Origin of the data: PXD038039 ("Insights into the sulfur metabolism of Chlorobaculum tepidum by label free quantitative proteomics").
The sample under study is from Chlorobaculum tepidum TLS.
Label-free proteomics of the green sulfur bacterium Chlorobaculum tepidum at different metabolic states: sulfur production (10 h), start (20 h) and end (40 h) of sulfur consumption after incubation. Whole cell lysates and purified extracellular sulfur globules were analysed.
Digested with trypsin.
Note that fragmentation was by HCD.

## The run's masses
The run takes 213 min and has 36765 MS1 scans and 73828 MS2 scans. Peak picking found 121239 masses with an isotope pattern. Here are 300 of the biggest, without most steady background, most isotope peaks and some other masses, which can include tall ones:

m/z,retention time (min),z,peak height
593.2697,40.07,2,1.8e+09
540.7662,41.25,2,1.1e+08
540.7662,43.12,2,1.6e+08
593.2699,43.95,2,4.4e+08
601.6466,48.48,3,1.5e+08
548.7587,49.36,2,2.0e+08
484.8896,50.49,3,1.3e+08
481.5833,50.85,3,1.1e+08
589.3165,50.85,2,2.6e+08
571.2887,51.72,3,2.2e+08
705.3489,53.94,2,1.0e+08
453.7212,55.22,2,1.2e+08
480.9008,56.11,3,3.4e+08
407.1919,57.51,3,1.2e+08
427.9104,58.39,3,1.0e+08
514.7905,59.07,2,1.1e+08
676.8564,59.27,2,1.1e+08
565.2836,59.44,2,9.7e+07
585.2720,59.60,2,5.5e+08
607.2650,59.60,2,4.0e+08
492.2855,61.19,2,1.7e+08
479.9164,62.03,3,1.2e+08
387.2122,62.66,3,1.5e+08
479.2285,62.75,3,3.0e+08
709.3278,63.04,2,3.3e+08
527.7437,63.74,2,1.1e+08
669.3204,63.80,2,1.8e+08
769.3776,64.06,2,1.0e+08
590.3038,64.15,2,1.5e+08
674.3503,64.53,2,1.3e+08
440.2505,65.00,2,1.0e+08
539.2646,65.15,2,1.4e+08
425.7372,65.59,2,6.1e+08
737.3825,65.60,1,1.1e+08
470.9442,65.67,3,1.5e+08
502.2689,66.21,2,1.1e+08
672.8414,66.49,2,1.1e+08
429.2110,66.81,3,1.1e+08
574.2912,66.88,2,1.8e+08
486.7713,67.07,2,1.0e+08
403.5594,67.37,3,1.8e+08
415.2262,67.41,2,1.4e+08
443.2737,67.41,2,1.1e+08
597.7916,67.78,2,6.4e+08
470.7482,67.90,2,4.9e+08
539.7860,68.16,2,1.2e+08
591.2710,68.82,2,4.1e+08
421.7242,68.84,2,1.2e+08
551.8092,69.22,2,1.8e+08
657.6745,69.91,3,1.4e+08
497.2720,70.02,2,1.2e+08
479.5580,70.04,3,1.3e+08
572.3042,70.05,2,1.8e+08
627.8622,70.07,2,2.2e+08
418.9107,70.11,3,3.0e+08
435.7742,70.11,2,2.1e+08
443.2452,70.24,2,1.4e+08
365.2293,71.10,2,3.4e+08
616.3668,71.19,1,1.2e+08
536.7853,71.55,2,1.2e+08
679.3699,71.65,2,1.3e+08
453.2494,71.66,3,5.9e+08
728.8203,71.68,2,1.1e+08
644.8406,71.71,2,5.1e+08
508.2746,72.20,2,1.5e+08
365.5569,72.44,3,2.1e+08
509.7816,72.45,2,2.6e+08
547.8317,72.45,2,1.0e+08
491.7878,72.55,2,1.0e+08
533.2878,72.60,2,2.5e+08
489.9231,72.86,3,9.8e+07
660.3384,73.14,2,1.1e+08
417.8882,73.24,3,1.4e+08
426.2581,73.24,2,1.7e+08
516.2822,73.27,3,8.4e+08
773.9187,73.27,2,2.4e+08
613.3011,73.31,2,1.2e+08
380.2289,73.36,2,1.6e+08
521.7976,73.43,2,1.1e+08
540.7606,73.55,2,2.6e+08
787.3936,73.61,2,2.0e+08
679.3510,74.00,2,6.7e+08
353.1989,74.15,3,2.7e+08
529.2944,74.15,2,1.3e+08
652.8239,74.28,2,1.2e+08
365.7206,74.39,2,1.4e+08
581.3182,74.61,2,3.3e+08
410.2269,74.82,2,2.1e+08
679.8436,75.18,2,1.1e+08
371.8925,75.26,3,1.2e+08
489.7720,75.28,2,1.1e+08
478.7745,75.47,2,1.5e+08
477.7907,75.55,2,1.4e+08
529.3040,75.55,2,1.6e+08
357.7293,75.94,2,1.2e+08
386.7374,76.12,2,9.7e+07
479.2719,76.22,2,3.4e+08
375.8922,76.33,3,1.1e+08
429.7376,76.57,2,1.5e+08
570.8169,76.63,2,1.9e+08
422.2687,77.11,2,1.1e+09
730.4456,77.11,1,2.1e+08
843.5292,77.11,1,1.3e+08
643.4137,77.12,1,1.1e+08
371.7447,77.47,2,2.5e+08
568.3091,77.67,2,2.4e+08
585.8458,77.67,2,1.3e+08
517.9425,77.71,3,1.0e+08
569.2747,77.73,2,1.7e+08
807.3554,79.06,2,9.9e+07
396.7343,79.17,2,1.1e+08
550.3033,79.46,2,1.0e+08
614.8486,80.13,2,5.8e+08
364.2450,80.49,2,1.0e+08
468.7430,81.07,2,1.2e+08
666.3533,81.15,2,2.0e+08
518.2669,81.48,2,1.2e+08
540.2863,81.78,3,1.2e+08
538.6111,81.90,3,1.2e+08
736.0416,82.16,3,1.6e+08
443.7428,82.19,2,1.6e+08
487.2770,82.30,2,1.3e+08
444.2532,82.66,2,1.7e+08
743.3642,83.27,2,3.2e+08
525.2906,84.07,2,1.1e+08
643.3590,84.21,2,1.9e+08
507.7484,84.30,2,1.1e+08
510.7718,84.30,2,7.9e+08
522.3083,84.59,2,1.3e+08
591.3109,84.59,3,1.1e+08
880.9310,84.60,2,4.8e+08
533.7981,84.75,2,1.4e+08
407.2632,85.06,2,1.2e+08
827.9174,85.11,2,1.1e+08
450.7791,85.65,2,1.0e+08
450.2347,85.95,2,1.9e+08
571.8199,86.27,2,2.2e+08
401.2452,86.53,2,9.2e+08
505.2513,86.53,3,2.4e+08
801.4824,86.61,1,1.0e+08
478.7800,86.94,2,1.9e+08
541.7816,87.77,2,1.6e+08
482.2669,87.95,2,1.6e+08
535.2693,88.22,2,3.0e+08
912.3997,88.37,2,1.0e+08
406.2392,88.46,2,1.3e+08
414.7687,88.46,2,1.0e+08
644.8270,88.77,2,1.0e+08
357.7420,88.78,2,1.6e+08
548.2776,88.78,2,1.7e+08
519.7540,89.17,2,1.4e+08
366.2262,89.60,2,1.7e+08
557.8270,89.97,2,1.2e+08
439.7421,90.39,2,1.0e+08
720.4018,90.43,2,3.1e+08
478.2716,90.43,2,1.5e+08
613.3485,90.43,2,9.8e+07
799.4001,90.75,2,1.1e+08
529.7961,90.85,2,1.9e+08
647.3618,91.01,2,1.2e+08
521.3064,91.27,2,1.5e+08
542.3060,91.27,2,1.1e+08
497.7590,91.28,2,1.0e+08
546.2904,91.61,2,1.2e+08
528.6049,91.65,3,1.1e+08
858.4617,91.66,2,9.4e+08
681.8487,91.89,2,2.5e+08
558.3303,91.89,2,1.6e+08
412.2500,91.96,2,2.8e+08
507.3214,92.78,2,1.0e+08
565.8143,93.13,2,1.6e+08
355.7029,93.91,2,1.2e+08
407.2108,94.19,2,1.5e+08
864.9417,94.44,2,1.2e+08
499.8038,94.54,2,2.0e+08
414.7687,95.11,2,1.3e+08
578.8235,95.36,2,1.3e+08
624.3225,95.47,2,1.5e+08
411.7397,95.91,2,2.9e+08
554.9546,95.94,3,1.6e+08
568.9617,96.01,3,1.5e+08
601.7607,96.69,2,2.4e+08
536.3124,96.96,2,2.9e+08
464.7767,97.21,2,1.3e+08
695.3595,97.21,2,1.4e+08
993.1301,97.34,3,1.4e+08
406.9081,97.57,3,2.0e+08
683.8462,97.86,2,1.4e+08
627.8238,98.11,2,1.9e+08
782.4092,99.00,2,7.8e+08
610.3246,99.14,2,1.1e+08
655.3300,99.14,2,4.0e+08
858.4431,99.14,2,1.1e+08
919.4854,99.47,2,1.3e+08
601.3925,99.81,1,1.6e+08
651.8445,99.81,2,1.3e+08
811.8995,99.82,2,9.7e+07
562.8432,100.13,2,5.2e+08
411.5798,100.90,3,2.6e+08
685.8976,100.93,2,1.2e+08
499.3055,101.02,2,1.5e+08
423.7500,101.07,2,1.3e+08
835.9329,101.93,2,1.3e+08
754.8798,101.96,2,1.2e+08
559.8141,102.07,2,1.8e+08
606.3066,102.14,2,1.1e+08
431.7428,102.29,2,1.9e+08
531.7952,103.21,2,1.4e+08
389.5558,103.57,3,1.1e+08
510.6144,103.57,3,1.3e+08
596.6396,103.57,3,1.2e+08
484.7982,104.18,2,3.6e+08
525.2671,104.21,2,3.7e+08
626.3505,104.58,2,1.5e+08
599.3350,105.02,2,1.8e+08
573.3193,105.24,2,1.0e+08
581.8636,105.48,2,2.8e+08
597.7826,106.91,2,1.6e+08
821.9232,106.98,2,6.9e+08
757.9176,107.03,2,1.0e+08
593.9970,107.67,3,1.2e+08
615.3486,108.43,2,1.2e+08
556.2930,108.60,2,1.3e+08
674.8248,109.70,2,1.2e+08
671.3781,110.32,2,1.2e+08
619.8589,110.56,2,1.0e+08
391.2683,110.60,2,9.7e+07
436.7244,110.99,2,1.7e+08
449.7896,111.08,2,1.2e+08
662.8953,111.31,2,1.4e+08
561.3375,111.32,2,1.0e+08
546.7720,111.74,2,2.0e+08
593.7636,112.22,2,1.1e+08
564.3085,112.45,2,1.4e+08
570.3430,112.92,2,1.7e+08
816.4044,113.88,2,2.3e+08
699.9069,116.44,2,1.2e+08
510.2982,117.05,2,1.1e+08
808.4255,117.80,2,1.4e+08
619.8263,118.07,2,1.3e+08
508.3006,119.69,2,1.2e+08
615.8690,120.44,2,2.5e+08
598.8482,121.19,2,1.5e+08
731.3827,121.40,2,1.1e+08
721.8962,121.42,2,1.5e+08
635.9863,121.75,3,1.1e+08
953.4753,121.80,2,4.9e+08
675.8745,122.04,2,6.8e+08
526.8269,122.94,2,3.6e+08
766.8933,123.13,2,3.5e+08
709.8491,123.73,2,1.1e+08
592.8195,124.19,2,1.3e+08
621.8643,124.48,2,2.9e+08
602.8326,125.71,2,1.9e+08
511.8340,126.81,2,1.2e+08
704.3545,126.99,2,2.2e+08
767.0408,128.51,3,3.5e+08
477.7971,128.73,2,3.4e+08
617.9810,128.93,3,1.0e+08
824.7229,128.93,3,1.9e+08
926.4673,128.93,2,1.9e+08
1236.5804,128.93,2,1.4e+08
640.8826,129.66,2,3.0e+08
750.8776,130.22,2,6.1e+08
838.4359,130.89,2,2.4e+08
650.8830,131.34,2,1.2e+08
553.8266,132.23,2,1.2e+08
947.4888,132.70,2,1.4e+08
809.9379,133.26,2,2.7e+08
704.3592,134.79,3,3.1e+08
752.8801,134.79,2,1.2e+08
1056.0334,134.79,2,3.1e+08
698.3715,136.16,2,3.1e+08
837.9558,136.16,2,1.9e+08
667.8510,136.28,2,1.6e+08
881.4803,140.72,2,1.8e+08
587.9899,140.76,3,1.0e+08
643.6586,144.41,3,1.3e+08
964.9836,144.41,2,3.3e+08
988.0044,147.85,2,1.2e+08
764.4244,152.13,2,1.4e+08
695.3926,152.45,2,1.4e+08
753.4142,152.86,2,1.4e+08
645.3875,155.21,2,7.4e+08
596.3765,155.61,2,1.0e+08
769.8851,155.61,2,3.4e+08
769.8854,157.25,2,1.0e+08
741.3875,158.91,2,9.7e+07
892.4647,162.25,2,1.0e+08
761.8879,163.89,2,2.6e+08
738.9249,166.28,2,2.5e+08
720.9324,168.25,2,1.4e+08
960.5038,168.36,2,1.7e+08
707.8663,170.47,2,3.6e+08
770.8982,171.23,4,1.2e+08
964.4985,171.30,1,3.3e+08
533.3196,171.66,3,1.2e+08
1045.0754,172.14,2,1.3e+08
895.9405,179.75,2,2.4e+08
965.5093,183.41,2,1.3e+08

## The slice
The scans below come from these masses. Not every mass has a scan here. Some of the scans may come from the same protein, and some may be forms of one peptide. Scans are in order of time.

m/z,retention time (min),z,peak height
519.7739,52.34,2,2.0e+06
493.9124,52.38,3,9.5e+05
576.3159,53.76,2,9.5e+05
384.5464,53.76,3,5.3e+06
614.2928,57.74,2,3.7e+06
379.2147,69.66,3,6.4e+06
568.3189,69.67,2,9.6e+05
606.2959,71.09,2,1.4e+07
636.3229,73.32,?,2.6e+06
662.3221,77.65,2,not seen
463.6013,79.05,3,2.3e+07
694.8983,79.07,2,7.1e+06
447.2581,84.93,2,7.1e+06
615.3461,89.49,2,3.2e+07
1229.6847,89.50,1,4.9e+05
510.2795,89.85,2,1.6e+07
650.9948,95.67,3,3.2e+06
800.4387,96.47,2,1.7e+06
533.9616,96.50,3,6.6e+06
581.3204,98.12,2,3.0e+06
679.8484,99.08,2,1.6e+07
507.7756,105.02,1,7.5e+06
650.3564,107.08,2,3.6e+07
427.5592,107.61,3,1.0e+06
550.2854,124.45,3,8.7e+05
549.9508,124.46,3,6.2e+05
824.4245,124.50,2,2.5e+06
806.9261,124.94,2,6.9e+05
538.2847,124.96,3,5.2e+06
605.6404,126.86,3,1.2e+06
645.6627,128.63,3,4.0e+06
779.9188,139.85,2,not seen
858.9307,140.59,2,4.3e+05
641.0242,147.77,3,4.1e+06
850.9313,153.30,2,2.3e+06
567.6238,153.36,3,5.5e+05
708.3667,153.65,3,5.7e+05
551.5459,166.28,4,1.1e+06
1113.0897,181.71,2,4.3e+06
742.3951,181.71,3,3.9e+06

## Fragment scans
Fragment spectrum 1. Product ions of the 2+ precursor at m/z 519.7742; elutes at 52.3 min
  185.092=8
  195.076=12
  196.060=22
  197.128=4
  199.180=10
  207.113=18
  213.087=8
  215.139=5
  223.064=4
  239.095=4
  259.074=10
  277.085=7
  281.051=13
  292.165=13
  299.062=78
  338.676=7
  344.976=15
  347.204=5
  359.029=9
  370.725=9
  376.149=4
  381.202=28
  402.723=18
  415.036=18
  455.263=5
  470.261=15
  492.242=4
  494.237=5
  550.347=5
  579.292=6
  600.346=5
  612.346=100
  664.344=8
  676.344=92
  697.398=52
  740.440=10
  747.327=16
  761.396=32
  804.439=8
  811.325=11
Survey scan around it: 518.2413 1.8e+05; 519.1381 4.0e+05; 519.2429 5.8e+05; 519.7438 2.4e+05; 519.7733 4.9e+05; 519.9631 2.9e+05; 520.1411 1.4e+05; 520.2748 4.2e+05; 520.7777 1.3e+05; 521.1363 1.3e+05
Proposed sequence: AYKPVTM[Oxidation]GR
Confidence: 0.60
Source protein: succinate dehydrogenase (CT2042, Q8KAV9), if the peptide is right
Annotation: {"a_2": 207.11, "y_6^2": 338.68, "y_7-CH4SO^2": 370.73, "y_7^2": 402.72, "y_5": 579.29, "y_6-CH4SO": 612.35, "y_6": 676.34, "y_7-CH4SO": 740.44, "y_7": 804.44}

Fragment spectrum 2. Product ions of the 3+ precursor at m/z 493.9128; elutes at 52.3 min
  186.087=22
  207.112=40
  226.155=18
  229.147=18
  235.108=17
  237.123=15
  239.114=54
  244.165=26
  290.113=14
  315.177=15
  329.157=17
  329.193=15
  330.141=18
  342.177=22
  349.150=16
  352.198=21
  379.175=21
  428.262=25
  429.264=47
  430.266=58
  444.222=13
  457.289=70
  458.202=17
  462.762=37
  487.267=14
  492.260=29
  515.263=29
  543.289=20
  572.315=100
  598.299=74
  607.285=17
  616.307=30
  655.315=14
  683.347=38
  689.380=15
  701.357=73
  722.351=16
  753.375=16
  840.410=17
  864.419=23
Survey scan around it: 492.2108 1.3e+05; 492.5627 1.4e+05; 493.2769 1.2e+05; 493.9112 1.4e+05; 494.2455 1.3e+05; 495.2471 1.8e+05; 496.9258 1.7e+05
Proposed sequence: HTIYTYEN[Deamidated]GRPK
Confidence: 0.99
Source protein: succinate dehydrogenase (CT2042, Q8KAV9)
Annotation: {"y_2-H2O": 226.16, "y_4^2": 229.15, "b_2": 239.11, "y_2": 244.17, "internal N[Deamidated]GR": 329.16, "y_6-H2O^2": 342.18, "b_3": 352.20, "y_4": 457.29, "internal EN[Deamidated]GR": 458.20, "a_4": 487.27, "b_4": 515.26, "y_5": 572.32, "b_5-H2O": 598.30, "b_5": 616.31, "y_6-H2O": 683.35, "y_6": 701.36, "y_7": 864.42}

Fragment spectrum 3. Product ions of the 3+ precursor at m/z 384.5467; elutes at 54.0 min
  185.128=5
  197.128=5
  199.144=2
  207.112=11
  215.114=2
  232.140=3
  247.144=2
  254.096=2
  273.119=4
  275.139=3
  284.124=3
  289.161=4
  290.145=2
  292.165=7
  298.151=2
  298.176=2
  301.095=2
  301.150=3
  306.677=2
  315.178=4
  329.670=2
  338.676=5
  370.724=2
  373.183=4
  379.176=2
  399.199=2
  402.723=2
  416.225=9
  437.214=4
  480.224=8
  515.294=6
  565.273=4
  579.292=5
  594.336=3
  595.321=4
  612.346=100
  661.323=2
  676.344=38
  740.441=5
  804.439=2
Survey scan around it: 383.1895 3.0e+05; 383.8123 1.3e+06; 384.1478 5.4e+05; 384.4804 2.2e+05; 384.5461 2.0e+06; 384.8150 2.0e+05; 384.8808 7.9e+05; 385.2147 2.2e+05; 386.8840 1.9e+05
Proposed sequence: LAYKPVTM[Oxidation]GR
Confidence: 0.99
Source protein: succinate dehydrogenase (CT2042, Q8KAV9)
Annotation: {"b_2": 185.13, "y_2-NH3": 215.11, "y_2": 232.14, "internal PVT": 298.18, "y_6-CH4SO^2": 306.68, "y_3-CH4SO": 315.18, "y_6-H2O^2": 329.67, "y_6^2": 338.68, "y_7-CH4SO^2": 370.72, "y_3": 379.18, "y_7^2": 402.72, "y_4-CH4SO": 416.23, "y_4": 480.22, "y_5-CH4SO": 515.29, "y_5": 579.29, "y_6-CH4SO": 612.35, "y_6": 676.34, "y_7-CH4SO": 740.44, "y_7": 804.44}

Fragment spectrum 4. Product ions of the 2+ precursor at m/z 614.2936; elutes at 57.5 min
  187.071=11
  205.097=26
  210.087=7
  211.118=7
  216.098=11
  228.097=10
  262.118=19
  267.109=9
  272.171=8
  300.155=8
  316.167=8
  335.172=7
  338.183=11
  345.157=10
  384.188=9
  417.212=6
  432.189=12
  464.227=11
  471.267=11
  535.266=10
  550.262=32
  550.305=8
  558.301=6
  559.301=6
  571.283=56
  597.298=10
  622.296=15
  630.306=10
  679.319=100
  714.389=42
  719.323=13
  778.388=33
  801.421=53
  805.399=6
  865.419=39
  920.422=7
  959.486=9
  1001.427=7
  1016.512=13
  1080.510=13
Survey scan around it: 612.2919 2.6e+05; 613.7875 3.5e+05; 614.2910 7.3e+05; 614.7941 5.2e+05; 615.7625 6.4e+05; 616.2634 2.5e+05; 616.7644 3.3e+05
Proposed sequence: FGGTSVGSAAAM[Oxidation]R
Confidence: 0.99
Source protein: Aspartokinase (lysC, Q8KG73)
Annotation: {"b_2": 205.10, "internal GGT": 216.10, "b_3": 262.12, "b_4-H2O": 345.16, "b_5-H2O": 432.19, "y_4": 464.23, "y_5-CH4SO": 471.27, "y_5": 535.27, "y_6-CH4SO": 558.30, "y_6": 622.30, "y_7": 679.32, "y_8-CH4SO": 714.39, "y_8": 778.39, "y_9-CH4SO": 801.42, "y_9": 865.42, "y_11-CH4SO": 959.49, "y_12-CH4SO": 1016.51, "y_12": 1080.51}

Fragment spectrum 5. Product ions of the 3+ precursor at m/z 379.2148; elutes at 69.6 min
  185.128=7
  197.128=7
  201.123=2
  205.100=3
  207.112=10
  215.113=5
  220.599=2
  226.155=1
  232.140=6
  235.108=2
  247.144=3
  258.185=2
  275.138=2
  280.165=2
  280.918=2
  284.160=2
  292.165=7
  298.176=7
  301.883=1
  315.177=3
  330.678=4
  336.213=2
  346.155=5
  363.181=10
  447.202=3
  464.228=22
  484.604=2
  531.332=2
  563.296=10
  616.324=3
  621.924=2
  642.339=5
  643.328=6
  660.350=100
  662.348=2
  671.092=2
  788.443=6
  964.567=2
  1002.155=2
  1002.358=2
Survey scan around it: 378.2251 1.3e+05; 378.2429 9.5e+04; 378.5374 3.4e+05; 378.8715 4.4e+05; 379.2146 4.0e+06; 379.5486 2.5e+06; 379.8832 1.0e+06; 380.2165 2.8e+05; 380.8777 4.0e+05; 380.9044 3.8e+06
Compared with scan 3, the neutral mass is about 16.00 Da lighter. Recurring here: that scan's b_2 and y_2. Shifted by that mass, divided by the ion's charge: scan 3's y_3 to 363.18, y_4 to 464.23, y_5 to 563.30, y_6 to 660.35, y_6^2 to 330.68.
Proposed sequence: LAYKPVTMGR
Confidence: 0.99
Source protein: succinate dehydrogenase (CT2042, Q8KAV9)
Annotation: {"b_2": 185.13, "internal PV": 197.13, "internal VT": 201.12, "internal AY-CO": 207.11, "y_2-NH3": 215.11, "internal KP": 226.16, "y_2": 232.14, "internal AY": 235.11, "internal PVT-H2O": 280.17, "internal YK": 292.17, "internal PVT": 298.18, "y_6^2": 330.68, "y_3-NH3": 346.16, "y_3": 363.18, "y_4-NH3": 447.20, "y_4": 464.23, "y_5": 563.30, "y_6-H2O": 642.34, "y_6-NH3": 643.33, "y_6": 660.35, "y_7": 788.44}

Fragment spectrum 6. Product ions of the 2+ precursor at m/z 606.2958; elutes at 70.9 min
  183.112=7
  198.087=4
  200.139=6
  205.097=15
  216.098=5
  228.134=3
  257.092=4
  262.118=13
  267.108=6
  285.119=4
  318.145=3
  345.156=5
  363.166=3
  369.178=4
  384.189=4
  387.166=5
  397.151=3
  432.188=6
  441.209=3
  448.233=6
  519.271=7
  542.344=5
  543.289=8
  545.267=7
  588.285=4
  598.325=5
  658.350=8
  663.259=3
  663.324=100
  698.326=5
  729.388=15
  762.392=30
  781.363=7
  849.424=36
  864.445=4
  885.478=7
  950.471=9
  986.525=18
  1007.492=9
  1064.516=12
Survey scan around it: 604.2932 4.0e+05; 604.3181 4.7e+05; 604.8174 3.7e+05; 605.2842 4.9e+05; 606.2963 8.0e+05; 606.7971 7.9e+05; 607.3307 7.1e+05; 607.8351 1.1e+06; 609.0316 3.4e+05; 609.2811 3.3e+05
Compared with scan 4, the neutral mass is about 16.00 Da lighter. The peaks in common include that scan's b_2 and b_3. Moved by the same mass: scan 4's y_4 to 448.23, y_5 to 519.27, y_7 to 663.32, y_8 to 762.39, y_9 to 849.42.
Proposed sequence: FGGTSVGSAAAMR
Confidence: 0.99
Source protein: Aspartokinase (lysC, Q8KG73)
Annotation: {"internal GGT-H2O": 198.09, "b_2": 205.10, "internal GGT": 216.10, "b_3": 262.12, "b_4-H2O": 345.16, "b_4": 363.17, "b_5-H2O": 432.19, "y_4": 448.23, "y_5": 519.27, "y_7": 663.32, "y_8": 762.39, "y_9": 849.42, "y_10": 950.47, "y_11": 1007.49, "y_12": 1064.52}

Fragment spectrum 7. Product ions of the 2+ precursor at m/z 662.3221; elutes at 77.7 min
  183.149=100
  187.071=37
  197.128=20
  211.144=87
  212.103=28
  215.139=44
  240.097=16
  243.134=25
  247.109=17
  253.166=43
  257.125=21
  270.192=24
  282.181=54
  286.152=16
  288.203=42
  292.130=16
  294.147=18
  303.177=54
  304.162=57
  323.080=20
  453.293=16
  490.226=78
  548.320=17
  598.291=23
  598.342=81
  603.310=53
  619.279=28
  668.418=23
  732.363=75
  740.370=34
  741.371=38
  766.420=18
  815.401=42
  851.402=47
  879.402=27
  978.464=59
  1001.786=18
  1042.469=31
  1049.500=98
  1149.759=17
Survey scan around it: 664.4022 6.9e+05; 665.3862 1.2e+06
Proposed sequence: PLAYM[Oxidation]LSNDGAR
Confidence: 0.99
Source protein: Methylenetetrahydrofolate dehydrogenase (mtd, Q8KEH0)
Annotation: {"a_2": 183.15, "b_2": 211.14, "b_3": 282.18, "y_3-NH3": 286.15, "y_3": 303.18, "y_6": 619.28, "y_7": 732.36, "y_8-CH4SO": 815.40, "y_8": 879.40, "y_9-CH4SO": 978.46, "y_9": 1042.47, "y_10-CH4SO": 1049.50}

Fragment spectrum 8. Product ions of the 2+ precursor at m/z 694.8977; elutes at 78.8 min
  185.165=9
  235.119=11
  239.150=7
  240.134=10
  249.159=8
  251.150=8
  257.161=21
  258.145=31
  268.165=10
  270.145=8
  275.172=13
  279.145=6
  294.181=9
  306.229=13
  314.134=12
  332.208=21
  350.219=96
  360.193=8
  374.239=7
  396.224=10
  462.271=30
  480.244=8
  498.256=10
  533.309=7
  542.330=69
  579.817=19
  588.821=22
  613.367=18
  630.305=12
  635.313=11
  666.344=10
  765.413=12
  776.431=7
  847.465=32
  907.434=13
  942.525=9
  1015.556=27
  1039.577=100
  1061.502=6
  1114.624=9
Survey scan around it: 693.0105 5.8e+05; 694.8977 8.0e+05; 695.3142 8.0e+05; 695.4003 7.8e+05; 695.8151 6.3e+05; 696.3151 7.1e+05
Proposed sequence: VLHPDTIAPAVQK
Confidence: 0.99
Source protein: Aspartokinase (lysC, Q8KG73)
Annotation: {"a_2": 185.17, "internal HP": 235.12, "internal APA": 240.13, "internal LH": 251.15, "y_2-H2O": 257.16, "y_2-NH3": 258.15, "internal PAV": 268.17, "y_2": 275.17, "internal PDT": 314.13, "b_3-H2O": 332.21, "b_3": 350.22, "y_3": 374.24, "internal PAVQ": 396.22, "internal PDTIA": 498.26, "y_5": 542.33, "y_11-H2O^2": 579.82, "y_11^2": 588.82, "y_6": 613.37, "b_7": 776.43, "b_8": 847.47, "y_9": 942.53, "b_10": 1015.56, "y_10": 1039.58, "b_11": 1114.62}

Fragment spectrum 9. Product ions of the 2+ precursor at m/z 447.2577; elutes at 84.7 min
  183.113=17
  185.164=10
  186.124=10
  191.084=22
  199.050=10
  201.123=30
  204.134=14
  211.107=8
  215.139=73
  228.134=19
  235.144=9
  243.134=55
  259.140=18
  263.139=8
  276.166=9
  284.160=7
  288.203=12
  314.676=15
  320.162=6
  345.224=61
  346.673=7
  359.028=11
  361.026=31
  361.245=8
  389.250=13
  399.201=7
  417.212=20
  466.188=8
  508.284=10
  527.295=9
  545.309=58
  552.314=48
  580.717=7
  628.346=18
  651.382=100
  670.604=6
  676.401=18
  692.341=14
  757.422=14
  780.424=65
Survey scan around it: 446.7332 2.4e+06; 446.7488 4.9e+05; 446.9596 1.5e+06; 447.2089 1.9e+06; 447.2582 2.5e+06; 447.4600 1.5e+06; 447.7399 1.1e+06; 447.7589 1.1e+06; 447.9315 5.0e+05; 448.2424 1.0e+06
Proposed sequence: IEVYLTR
Confidence: 0.99
Source protein: Aspartokinase (lysC, Q8KG73)
Annotation: {"a_2": 215.14, "internal VY-CO": 235.14, "b_2": 243.13, "y_2-NH3": 259.14, "internal VY": 263.14, "y_2": 276.17, "y_3": 389.25, "y_4": 552.31, "y_5": 651.38, "y_6": 780.42}

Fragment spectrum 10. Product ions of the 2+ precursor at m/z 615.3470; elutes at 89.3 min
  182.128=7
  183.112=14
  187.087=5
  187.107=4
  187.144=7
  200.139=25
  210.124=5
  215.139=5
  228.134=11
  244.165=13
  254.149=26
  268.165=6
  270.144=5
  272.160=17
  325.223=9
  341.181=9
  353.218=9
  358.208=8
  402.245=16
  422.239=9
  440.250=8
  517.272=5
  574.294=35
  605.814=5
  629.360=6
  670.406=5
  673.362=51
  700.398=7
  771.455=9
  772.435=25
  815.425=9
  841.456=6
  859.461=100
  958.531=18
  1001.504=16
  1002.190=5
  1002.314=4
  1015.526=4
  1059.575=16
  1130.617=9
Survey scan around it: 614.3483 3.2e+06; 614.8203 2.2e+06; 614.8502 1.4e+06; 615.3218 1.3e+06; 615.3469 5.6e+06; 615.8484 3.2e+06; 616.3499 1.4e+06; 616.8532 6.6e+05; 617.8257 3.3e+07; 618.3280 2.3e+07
Proposed sequence: VATVSVVGDNLR
Confidence: 0.99
Source protein: Aspartokinase (lysC, Q8KG73)
Annotation: {"internal VS": 187.11, "a_3": 244.17, "b_3-H2O": 254.15, "b_3": 272.16, "b_4-H2O": 353.22, "y_3": 402.25, "b_5-H2O": 440.25, "y_4": 517.27, "y_5": 574.29, "y_6": 673.36, "y_7": 772.44, "y_8-H2O": 841.46, "y_8": 859.46, "y_9": 958.53, "y_10": 1059.58, "y_11": 1130.62}
Probably mixed in: QVWDASAINPK, 2+, precursor 614.82. Ions: b_2 228.13, y_3 358.21, y_6 629.36, y_7 700.40, y_8 815.43, y_9 1001.50

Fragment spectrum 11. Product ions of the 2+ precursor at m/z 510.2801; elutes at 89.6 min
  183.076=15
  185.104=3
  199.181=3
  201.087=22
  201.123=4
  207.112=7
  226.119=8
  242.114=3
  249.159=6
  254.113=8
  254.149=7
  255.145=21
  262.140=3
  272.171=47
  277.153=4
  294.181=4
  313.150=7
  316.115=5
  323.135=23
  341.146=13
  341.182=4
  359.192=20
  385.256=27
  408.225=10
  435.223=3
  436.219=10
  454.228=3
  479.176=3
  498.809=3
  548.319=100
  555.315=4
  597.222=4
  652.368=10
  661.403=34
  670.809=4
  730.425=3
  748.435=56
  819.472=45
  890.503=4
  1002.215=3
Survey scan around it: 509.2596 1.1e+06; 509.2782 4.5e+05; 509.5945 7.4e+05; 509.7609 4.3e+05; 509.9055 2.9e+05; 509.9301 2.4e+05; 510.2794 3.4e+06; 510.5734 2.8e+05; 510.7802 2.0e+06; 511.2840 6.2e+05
Proposed sequence: EAASLYIPR
Confidence: 0.99
Source protein: Methylenetetrahydrofolate dehydrogenase (mtd, Q8KEH0)
Annotation: {"b_2-H2O": 183.08, "b_2": 201.09, "internal SL": 201.12, "internal LY-CO": 249.16, "b_3-H2O": 254.11, "y_2-NH3": 255.15, "y_2": 272.17, "internal LY": 277.15, "b_4-H2O": 341.15, "y_3": 385.26, "internal ASLY": 435.22, "b_5-H2O": 454.23, "y_4": 548.32, "y_5": 661.40, "y_6-H2O": 730.43, "y_6": 748.44, "y_7": 819.47, "y_8": 890.50}

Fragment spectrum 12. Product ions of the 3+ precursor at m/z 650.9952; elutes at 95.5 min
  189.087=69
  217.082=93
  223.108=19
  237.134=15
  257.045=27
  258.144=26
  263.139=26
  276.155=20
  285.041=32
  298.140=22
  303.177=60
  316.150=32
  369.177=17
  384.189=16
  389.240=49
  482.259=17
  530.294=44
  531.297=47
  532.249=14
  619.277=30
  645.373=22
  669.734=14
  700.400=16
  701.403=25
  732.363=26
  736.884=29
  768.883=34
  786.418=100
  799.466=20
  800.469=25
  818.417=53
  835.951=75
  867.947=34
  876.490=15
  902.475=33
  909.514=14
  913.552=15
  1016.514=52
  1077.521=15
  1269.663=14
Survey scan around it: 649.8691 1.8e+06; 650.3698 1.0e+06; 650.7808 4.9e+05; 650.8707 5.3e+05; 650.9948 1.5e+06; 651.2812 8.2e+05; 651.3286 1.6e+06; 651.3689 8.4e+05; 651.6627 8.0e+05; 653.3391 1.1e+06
Relative to scan 7, the neutral mass is about 627.33 Da heavier. Recurring here: scan 7's y_3, y_6 and y_7. Shifted by that mass: that scan's b_3 to 909.51 (b_9 here).
Proposed sequence: SEVVGRPLAYM[Oxidation]LSNDGAR
Confidence: 0.90
Source protein: Methylenetetrahydrofolate dehydrogenase (mtd, Q8KEH0)
Annotation: {"a_2": 189.09, "b_2": 217.08, "b_3-H2O": 298.14, "y_3": 303.18, "b_3": 316.15, "y_5": 532.25, "y_6": 619.28, "y_7": 732.36, "y_14-CH4SO^2": 736.88, "y_14^2": 768.88, "y_15-CH4SO^2": 786.42, "y_15^2": 818.42, "y_16-CH4SO^2": 835.95, "y_16^2": 867.95, "b_9": 909.51}

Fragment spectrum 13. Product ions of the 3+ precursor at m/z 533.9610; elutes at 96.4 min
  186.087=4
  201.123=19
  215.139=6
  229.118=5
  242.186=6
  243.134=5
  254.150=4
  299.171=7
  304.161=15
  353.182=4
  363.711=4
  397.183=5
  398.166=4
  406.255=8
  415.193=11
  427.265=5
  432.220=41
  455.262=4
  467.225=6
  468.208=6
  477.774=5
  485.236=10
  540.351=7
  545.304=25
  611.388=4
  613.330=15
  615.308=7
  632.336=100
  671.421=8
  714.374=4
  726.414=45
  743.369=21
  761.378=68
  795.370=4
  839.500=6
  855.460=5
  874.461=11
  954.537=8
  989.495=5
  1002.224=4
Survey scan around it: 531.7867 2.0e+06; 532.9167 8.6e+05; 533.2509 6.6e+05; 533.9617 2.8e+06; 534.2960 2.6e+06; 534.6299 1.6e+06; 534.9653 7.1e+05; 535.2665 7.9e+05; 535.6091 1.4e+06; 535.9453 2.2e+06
Proposed sequence: IKQGIADIESLQER
Confidence: 0.99
Source protein: succinate dehydrogenase (CT2042, Q8KAV9)
Annotation: {"internal QG": 186.09, "internal SL": 201.12, "internal IE-CO": 215.14, "internal DI": 229.12, "b_2": 242.19, "internal IE": 243.13, "internal QGI": 299.17, "y_2": 304.16, "b_7^2": 363.71, "y_3-NH3": 415.19, "b_4": 427.27, "y_3": 432.22, "b_5": 540.35, "y_4": 545.30, "b_6": 611.39, "y_5-NH3": 615.31, "y_5": 632.34, "b_7": 726.41, "y_6-H2O": 743.37, "y_6": 761.38, "b_8": 839.50, "y_7": 874.46, "y_8": 989.50}

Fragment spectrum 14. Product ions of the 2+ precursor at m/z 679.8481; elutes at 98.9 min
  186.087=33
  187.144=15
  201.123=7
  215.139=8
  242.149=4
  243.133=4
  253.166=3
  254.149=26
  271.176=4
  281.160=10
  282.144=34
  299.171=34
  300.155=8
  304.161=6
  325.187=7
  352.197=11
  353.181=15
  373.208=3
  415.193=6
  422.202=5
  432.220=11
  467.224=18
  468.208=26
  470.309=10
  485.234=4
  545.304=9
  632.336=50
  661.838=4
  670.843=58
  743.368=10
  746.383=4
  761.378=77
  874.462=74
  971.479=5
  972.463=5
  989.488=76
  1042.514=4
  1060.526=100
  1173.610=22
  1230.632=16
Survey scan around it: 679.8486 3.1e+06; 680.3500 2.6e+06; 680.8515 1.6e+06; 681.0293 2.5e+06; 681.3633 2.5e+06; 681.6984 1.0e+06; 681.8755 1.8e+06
Against scan 13, this peptide measures about 241.18 Da lighter. Recurring here: that scan's y_2, y_3, y_4, y_5, y_6, y_7 and y_8. Shifted by that mass: scan 13's b_4 to 186.09 (b_2 here), b_5 to 299.17 (b_3 here), b_7 to 485.23 (b_5 here).
Proposed sequence: QGIADIESLQER
Confidence: 0.99
Source protein: succinate dehydrogenase (CT2042, Q8KAV9)
Annotation: {"b_2": 186.09, "internal SL": 201.12, "internal IE-CO": 215.14, "internal LQ": 242.15, "internal IE": 243.13, "a_3": 271.18, "b_3-H2O": 281.16, "b_3-NH3": 282.14, "b_3": 299.17, "internal IAD": 300.16, "y_2": 304.16, "b_4-H2O": 352.20, "b_4-NH3": 353.18, "y_3-NH3": 415.19, "y_3": 432.22, "b_5-H2O": 467.22, "b_5-NH3": 468.21, "b_5": 485.23, "y_4": 545.30, "y_5": 632.34, "parent-H2O^2": 670.84, "y_6-H2O": 743.37, "y_6": 761.38, "y_7": 874.46, "y_8-H2O": 971.48, "y_8-NH3": 972.46, "y_8": 989.49, "y_9-H2O": 1042.51, "y_9": 1060.53, "y_10": 1173.61, "y_11": 1230.63}

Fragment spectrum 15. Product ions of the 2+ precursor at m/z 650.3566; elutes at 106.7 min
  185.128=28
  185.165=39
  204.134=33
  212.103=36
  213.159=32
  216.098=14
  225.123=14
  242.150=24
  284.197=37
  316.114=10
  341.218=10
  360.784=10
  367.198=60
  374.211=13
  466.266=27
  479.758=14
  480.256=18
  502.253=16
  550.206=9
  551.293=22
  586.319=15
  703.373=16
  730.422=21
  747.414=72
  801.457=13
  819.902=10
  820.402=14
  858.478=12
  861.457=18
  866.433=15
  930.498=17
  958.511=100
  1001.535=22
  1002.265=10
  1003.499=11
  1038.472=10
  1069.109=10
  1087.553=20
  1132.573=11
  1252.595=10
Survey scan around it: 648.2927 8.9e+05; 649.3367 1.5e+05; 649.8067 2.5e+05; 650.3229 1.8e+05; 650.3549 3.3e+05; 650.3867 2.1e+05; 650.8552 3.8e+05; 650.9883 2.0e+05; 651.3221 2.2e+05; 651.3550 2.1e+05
Proposed sequence: VLEPNPVAASFR
Confidence: 0.99
Source protein: Methylenetetrahydrofolate dehydrogenase (mtd, Q8KEH0)
Annotation: {"a_2": 185.17, "b_2": 213.16, "y_7^2": 374.21, "y_9^2": 479.76, "y_4": 480.26, "y_5": 551.29, "y_7": 747.41, "y_8": 861.46, "y_9": 958.51, "y_10": 1087.55}
Probably mixed in: LQIDEAM[Oxidation]MAEAEALKNR, 3+, precursor 650.32. Ions: b_2 242.15, y_6 730.42, y_7 801.46, y_8 930.50, y_9 1001.54, y_10 1132.57

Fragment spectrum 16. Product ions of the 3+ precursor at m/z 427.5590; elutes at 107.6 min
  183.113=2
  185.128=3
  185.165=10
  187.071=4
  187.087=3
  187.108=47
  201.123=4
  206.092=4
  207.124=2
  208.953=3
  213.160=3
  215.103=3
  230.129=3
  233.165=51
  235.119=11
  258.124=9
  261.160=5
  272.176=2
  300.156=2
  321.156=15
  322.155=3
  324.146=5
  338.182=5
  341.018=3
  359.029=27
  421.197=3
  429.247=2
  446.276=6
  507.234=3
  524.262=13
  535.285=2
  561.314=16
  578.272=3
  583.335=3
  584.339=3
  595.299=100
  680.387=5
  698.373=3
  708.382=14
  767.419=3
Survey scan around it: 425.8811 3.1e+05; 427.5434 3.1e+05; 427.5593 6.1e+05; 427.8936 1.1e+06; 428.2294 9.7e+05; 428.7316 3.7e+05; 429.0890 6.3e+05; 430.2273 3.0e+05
Proposed sequence: DVEGLSPHWIK
Confidence: 0.99
Source protein: Methylenetetrahydrofolate dehydrogenase (mtd, Q8KEH0)
Annotation: {"a_2": 187.11, "b_2": 215.10, "y_3-NH3": 429.25, "y_3": 446.28, "y_4": 583.34, "y_5": 680.39, "y_6": 767.42}

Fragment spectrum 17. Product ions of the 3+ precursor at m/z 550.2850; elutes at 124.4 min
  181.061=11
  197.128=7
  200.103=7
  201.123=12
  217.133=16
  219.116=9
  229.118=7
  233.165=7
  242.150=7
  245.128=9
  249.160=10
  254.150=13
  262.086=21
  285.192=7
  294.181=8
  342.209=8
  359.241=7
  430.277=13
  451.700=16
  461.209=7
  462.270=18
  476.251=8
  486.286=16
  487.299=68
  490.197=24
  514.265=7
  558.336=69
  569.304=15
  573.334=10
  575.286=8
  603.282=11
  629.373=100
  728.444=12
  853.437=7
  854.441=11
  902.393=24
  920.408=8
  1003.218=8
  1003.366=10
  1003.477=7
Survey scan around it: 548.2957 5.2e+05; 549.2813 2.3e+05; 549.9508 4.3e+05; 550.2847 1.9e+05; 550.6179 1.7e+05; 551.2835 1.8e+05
Proposed sequence: NM[Oxidation]LDLSETVAAGALAR selected as M+1
Confidence: 0.99
Source protein: succinate dehydrogenase (CT2042, Q8KAV9)
Annotation: {"internal AAG": 200.10, "internal LS": 201.12, "internal LD": 229.12, "internal VAA": 242.15, "b_2": 262.09, "y_3": 359.24, "y_4": 430.28, "y_5": 487.30, "b_4": 490.20, "y_6": 558.34, "a_5": 575.29, "b_5": 603.28, "y_7": 629.37, "y_8": 728.44, "b_8-H2O": 902.39, "b_8": 920.41}

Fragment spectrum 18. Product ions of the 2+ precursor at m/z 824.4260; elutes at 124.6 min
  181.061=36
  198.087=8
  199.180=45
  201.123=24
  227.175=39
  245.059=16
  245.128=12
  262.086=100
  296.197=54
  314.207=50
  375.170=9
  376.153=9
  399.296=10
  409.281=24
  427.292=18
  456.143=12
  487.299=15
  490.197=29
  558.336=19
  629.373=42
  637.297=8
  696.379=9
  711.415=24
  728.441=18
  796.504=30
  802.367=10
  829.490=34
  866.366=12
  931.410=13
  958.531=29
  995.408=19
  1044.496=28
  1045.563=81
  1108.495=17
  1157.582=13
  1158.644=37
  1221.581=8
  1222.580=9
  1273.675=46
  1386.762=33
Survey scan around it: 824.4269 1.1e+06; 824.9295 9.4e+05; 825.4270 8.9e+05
Proposed sequence: NM[Oxidation]LDLSETVAAGALAR
Confidence: 0.99
Source protein: succinate dehydrogenase (CT2042, Q8KAV9)
Annotation: {"b_2-CH4SO": 198.09, "internal LS": 201.12, "b_2-NH3": 245.06, "b_2": 262.09, "b_3": 375.17, "internal M[Oxidation]LD": 376.15, "y_5": 487.30, "b_4": 490.20, "y_6": 558.34, "y_7": 629.37, "y_8-NH3": 711.42, "y_8": 728.44, "y_9": 829.49, "y_10": 958.53, "y_11": 1045.56, "y_12": 1158.64, "y_13": 1273.68, "y_14": 1386.76}
Probably mixed in: ILSILIENDSAM[Oxidation]NAK, 2+, precursor 824.43. Ions: b_2 227.18, b_3 314.21, b_4 427.29, y_6 637.30, y_8 866.37, y_9 995.41, y_10 1108.50, y_11 1221.58

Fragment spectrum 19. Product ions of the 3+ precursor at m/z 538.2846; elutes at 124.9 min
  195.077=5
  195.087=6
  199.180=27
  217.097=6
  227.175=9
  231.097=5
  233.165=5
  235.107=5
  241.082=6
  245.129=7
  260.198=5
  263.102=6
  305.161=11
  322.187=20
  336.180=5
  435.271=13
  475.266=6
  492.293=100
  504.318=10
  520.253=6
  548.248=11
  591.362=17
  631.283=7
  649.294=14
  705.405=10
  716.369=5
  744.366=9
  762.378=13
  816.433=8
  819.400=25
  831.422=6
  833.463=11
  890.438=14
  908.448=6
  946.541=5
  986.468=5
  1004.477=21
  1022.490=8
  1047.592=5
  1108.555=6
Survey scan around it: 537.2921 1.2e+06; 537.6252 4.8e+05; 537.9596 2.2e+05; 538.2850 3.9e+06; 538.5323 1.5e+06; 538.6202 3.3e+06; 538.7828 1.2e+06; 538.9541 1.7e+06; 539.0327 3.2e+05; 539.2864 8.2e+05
Proposed sequence: EELGHTLGANVGIFR
Confidence: 0.99
Source protein: succinate dehydrogenase (CT2042, Q8KAV9)
Annotation: {"internal GH": 195.09, "a_2": 231.10, "b_2-H2O": 241.08, "y_2-NH3": 305.16, "y_2": 322.19, "y_3": 435.27, "y_4-NH3": 475.27, "y_4": 492.29, "b_5-H2O": 548.25, "y_5": 591.36, "b_6-H2O": 649.29, "y_6": 705.41, "b_7-H2O": 762.38, "y_8-NH3": 816.43, "b_8-H2O": 819.40, "y_8": 833.46, "b_9-H2O": 890.44, "b_9": 908.45, "y_9": 946.54, "b_10-H2O": 1004.48, "b_10": 1022.49, "y_10": 1047.59}

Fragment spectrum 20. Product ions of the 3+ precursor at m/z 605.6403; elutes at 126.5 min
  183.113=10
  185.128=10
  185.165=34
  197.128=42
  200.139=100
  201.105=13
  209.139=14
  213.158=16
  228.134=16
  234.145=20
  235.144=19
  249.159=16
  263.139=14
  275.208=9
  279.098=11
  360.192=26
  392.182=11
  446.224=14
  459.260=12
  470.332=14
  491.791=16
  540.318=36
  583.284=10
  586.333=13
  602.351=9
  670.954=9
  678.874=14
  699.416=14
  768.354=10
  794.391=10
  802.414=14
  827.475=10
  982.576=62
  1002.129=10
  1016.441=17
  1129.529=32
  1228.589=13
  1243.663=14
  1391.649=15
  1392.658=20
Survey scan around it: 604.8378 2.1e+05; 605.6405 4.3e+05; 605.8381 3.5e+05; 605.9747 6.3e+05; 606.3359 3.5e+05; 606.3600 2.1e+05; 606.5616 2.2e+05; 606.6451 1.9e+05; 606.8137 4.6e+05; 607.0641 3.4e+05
Proposed sequence: NIPVYVLNTW[Dioxidation]HPDSK
Confidence: 0.85
Source protein: Aspartokinase (lysC, Q8KG73)
Annotation: {"a_2": 200.14, "b_2": 228.13, "y_2": 234.15, "internal PVY": 360.19, "y_4": 446.22, "internal PVYV": 459.26, "y_5": 583.28, "y_13^2": 794.39, "y_8": 1016.44, "y_9": 1129.53, "y_10": 1228.59, "y_11": 1391.65, "y_11 isotope": 1392.66}

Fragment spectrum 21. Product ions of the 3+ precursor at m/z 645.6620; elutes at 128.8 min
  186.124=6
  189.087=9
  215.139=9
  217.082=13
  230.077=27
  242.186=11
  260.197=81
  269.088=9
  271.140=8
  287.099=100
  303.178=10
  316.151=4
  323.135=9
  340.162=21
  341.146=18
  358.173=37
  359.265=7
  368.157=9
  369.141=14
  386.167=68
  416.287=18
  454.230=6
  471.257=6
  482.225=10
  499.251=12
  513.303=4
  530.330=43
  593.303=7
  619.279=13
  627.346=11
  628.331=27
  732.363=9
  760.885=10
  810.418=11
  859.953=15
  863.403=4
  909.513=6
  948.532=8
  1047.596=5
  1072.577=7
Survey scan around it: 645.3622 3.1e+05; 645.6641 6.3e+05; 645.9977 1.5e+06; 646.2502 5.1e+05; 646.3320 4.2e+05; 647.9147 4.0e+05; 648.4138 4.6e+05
Relative to scan 12, this peptide measures about 16.00 Da lighter. Recurring here: that scan's b_2, b_3, b_9, y_3, y_6 and y_7. Moved by the same mass, divided by the ion's charge: that scan's y_14^2 to 760.89, y_15^2 to 810.42, y_16^2 to 859.95.
Proposed sequence: SEVVGRPLAYMLSNDGAR
Confidence: 0.99
Source protein: Methylenetetrahydrofolate dehydrogenase (mtd, Q8KEH0)
Annotation: {"a_2": 189.09, "b_2": 217.08, "internal NDG": 287.10, "y_3": 303.18, "b_3": 316.15, "y_7-NH3^2": 358.17, "b_5-H2O": 454.23, "b_11-H2O^2": 593.30, "y_6": 619.28, "y_7": 732.36, "y_14^2": 760.89, "y_15^2": 810.42, "y_16^2": 859.95, "y_8": 863.40, "b_9": 909.51, "b_10": 1072.58}

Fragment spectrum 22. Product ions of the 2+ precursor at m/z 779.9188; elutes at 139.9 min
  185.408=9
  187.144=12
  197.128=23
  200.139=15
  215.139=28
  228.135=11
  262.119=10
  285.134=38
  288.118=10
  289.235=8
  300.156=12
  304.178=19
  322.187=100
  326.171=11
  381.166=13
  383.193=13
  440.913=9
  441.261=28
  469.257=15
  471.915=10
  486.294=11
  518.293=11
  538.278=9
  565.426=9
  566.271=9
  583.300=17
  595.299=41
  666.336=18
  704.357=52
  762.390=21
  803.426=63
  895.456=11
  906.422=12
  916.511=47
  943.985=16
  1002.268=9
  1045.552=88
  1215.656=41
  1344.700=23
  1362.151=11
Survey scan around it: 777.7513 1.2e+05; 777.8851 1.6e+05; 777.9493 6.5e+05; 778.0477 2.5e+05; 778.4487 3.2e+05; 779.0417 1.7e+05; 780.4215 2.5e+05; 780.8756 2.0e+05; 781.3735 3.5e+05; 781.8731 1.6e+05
Proposed sequence: LTEGIEIVGELTER
Confidence: 0.99
Source protein: Aspartokinase (lysC, Q8KG73)
Annotation: {"a_2": 187.14, "b_2-H2O": 197.13, "b_2": 215.14, "internal TEG": 288.12, "internal EGI": 300.16, "b_3-H2O": 326.17, "b_4-H2O": 383.19, "y_4": 518.29, "y_6": 704.36, "y_7": 803.43, "y_8": 916.51, "y_9": 1045.55, "y_11": 1215.66, "y_12": 1344.70}

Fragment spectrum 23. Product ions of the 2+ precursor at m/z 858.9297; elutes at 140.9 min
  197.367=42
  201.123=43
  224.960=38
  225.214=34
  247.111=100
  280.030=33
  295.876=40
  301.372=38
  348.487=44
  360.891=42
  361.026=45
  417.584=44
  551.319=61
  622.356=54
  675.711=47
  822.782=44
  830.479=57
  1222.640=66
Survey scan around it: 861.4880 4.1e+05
Proposed sequence: VM[Oxidation]TFSEAAELAYLGAK
Confidence: 0.90
Source protein: Aspartokinase (lysC, Q8KG73)
Annotation: {"y_2-NH3": 201.12, "b_2": 247.11, "y_5": 551.32, "y_6": 622.36, "y_12": 1222.64}

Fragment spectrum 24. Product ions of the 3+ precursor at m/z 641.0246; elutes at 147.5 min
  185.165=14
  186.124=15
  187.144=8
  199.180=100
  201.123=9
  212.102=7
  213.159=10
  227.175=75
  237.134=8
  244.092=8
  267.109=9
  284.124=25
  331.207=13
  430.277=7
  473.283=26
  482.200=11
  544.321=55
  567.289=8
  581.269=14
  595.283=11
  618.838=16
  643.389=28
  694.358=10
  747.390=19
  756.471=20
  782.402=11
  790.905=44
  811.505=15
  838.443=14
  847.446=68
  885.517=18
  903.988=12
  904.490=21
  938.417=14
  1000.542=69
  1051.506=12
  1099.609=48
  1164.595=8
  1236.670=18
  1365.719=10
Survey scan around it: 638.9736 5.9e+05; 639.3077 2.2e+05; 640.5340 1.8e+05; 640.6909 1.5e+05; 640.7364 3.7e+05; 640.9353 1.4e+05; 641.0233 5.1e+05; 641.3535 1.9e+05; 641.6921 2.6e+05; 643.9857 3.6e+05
Proposed sequence: none found
Part of the spectrum fits: ILLSGAEHVDELVAGQLR, 3+, precursor 640.69. Ions: b_2 227.18, y_4 473.28, y_5 544.32, y_6 643.39, y_7 756.47, y_8 885.52, y_9 1000.54, y_10 1099.61, b_11 1164.60, y_11 1236.67, y_12 1365.72

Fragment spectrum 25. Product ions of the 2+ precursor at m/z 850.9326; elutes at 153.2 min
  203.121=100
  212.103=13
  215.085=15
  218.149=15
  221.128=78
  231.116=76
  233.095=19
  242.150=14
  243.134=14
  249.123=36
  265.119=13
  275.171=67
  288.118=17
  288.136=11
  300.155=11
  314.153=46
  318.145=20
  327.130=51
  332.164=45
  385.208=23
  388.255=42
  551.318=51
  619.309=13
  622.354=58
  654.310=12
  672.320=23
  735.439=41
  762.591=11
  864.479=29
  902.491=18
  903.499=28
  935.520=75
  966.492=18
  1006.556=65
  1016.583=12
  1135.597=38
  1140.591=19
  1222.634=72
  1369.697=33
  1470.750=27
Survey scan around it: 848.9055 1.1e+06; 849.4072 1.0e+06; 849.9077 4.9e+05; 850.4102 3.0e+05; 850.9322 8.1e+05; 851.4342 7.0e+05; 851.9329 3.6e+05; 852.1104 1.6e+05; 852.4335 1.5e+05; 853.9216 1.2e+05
Against scan 23, the neutral mass is about 15.99 Da lighter. Shared peaks include scan 23's y_5, y_6 and y_12. Moved by the same mass: that scan's b_2 to 231.12.
Proposed sequence: VMTFSEAAELAYLGAK
Confidence: 0.99
Source protein: Aspartokinase (lysC, Q8KG73)
Annotation: {"a_2": 203.12, "internal MT-H2O": 215.09, "y_2": 218.15, "internal TF-CO": 221.13, "b_2": 231.12, "internal MT": 233.10, "internal LGA": 242.15, "internal EL": 243.13, "internal TF": 249.12, "y_3": 275.17, "internal SEA": 288.12, "b_3-H2O": 314.15, "b_3": 332.16, "internal AAEL": 385.21, "y_4": 388.26, "y_5": 551.32, "y_6": 622.35, "y_7": 735.44, "y_8": 864.48, "y_9": 935.52, "y_10": 1006.56, "y_11": 1135.60, "y_12": 1222.63, "y_13": 1369.70, "y_14": 1470.75}

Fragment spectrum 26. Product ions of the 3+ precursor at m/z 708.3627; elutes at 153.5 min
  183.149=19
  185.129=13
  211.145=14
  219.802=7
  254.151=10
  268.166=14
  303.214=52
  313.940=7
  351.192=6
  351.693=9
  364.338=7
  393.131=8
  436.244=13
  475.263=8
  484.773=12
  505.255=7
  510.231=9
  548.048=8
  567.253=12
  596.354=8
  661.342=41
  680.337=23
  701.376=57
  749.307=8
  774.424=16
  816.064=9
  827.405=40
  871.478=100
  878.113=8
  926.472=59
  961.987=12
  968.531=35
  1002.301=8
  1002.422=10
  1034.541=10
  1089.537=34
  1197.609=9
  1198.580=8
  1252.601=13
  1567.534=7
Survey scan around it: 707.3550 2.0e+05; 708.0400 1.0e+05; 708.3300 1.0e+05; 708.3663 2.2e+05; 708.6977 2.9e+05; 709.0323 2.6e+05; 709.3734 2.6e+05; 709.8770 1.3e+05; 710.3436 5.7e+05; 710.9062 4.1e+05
Proposed sequence: DSAVHGIFVYYPIWGDKR
Confidence: 0.99
Source protein: Methylenetetrahydrofolate dehydrogenase (mtd, Q8KEH0)
Annotation: {"internal PI-CO": 183.15, "internal PI": 211.15, "y_2": 303.21, "y_7^2": 436.24, "y_4": 475.26, "b_5": 510.23, "b_6": 567.25, "y_5": 661.34, "b_7": 680.34, "y_6": 774.42, "b_8": 827.41, "y_7": 871.48, "b_9": 926.47, "y_8": 1034.54, "b_10": 1089.54, "y_9": 1197.61, "b_11": 1252.60}

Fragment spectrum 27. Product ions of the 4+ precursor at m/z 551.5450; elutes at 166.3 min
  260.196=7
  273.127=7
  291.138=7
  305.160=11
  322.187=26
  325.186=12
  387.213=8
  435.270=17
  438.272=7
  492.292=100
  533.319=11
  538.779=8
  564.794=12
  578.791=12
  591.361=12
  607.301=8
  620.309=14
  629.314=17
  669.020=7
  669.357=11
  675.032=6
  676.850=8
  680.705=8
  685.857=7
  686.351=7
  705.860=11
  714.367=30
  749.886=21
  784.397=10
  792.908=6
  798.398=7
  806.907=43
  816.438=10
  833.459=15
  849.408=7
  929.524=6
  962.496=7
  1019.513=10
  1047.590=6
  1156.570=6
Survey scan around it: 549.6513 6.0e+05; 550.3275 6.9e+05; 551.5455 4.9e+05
Relative to scan 19, the neutral mass is about 590.32 Da heavier. Recurring here: scan 19's y_2, y_3, y_4, y_5, y_8 and y_10.
Proposed sequence: YGTLREELGHTLGANVGIFR
Confidence: 0.99
Source protein: succinate dehydrogenase (CT2042, Q8KAV9)
Annotation: {"y_2-NH3": 305.16, "y_2": 322.19, "y_3": 435.27, "y_4": 492.29, "b_10^2": 578.79, "y_5": 591.36, "b_11-H2O^2": 620.31, "b_11^2": 629.31, "b_12-H2O^2": 676.85, "y_19^3": 680.71, "b_12^2": 685.86, "b_13-NH3^2": 705.86, "b_13^2": 714.37, "b_14^2": 749.89, "b_15-NH3^2": 798.40, "b_15^2": 806.91, "y_8-NH3": 816.44, "y_8": 833.46, "b_7": 849.41, "y_9-NH3": 929.52, "b_8": 962.50, "b_9": 1019.51, "y_10": 1047.59, "b_10": 1156.57}

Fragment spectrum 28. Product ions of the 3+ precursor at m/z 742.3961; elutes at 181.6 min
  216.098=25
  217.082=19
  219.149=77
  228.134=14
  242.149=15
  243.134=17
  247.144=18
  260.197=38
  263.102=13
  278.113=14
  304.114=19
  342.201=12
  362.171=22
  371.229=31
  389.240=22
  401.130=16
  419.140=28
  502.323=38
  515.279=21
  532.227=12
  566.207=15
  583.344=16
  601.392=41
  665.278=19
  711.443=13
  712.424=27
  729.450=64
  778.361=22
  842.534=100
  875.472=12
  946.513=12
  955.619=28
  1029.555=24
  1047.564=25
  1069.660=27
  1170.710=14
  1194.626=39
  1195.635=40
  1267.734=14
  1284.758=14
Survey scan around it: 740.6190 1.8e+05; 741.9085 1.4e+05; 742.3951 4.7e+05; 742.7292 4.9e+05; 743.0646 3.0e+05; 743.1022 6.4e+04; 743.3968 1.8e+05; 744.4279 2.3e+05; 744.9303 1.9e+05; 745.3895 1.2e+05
Proposed sequence: VFDTSDIYNTNLLQVLELK
Confidence: 0.99
Source protein: succinate dehydrogenase (CT2042, Q8KAV9)
Annotation: {"internal NT": 216.10, "internal DT": 217.08, "a_2": 219.15, "internal NL": 228.13, "internal LQ": 242.15, "internal LE": 243.13, "b_2": 247.14, "y_2": 260.20, "internal FD": 263.10, "internal YN": 278.11, "internal DTS": 304.11, "internal VLE": 342.20, "b_3": 362.17, "y_3-H2O": 371.23, "y_3": 389.24, "internal DTSD": 419.14, "y_4": 502.32, "y_5": 601.39, "b_6": 665.28, "y_6-H2O": 711.44, "y_6-NH3": 712.42, "y_6": 729.45, "b_7": 778.36, "y_7": 842.53, "y_8": 955.62, "y_9": 1069.66, "y_10": 1170.71, "y_11-NH3": 1267.73, "y_11": 1284.76}

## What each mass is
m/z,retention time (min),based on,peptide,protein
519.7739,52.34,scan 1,AYKPVTM[Oxidation]GR (uncertain),"succinate dehydrogenase (Q8KAV9), if the peptide is right"
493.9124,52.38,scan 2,HTIYTYEN[Deamidated]GRPK,succinate dehydrogenase (Q8KAV9)
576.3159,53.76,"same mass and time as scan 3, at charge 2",LAYKPVTM[Oxidation]GR,succinate dehydrogenase (Q8KAV9)
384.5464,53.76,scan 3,LAYKPVTM[Oxidation]GR,succinate dehydrogenase (Q8KAV9)
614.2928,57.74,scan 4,FGGTSVGSAAAM[Oxidation]R,lysC
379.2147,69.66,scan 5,LAYKPVTMGR,succinate dehydrogenase (Q8KAV9)
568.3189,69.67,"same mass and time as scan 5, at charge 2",LAYKPVTMGR,succinate dehydrogenase (Q8KAV9)
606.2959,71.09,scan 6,FGGTSVGSAAAMR,lysC
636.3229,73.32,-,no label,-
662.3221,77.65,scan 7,PLAYM[Oxidation]LSNDGAR,mtd
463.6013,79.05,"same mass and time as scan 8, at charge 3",VLHPDTIAPAVQK,lysC
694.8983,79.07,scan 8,VLHPDTIAPAVQK,lysC
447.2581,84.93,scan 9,IEVYLTR,lysC
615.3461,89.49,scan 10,VATVSVVGDNLR,lysC
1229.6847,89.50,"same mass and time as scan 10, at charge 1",VATVSVVGDNLR,lysC
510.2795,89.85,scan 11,EAASLYIPR,mtd
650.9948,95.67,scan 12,SEVVGRPLAYM[Oxidation]LSNDGAR,mtd
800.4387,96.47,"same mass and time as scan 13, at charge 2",IKQGIADIESLQER,succinate dehydrogenase (Q8KAV9)
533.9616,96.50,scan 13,IKQGIADIESLQER,succinate dehydrogenase (Q8KAV9)
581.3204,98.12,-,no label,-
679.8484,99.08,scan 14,QGIADIESLQER,succinate dehydrogenase (Q8KAV9)
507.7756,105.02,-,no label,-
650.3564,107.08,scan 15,VLEPNPVAASFR,mtd
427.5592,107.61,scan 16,DVEGLSPHWIK,mtd
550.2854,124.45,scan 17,NM[Oxidation]LDLSETVAAGALAR selected as M+1,succinate dehydrogenase (Q8KAV9)
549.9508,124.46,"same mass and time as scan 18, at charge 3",NM[Oxidation]LDLSETVAAGALAR,succinate dehydrogenase (Q8KAV9)
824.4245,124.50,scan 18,NM[Oxidation]LDLSETVAAGALAR,succinate dehydrogenase (Q8KAV9)
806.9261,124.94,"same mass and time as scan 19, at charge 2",EELGHTLGANVGIFR,succinate dehydrogenase (Q8KAV9)
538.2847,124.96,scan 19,EELGHTLGANVGIFR,succinate dehydrogenase (Q8KAV9)
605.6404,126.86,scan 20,NIPVYVLNTW[Dioxidation]HPDSK,lysC
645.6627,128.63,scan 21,SEVVGRPLAYMLSNDGAR,mtd
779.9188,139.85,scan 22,LTEGIEIVGELTER,lysC
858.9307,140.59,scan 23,VM[Oxidation]TFSEAAELAYLGAK,lysC
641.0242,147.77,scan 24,no label,-
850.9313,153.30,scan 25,VMTFSEAAELAYLGAK,lysC
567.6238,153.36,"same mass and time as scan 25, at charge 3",VMTFSEAAELAYLGAK,lysC
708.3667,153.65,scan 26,DSAVHGIFVYYPIWGDKR,mtd
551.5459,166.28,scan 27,YGTLREELGHTLGANVGIFR,succinate dehydrogenase (Q8KAV9)
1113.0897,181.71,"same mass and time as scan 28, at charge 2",VFDTSDIYNTNLLQVLELK,succinate dehydrogenase (Q8KAV9)
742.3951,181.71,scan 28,VFDTSDIYNTNLLQVLELK,succinate dehydrogenase (Q8KAV9)

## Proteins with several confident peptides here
- Scans 2, 3, 5, 13, 14, 17, 18, 19, 27 and 28: 8 peptides of succinate dehydrogenase (CT2042, Q8KAV9). These scans cover residues 438-457, 462-475, 481-515 and 538-559 of its 567 residues. Scan 1 may belong here too.
- Scans 4, 6, 8, 9, 10, 20, 22, 23 and 25: 7 peptides of Aspartokinase (lysC, Q8KG73). These scans cover residues 6-18, 94-100, 104-117, 251-294 and 393-404 of its 470 residues.
- Scans 7, 11, 12, 15, 16, 21 and 26: 6 peptides of Methylenetetrahydrofolate dehydrogenase (mtd, Q8KEH0). These scans cover residues 3-14, 79-96, 109-119, 173-190 and 264-272 of its 296 residues.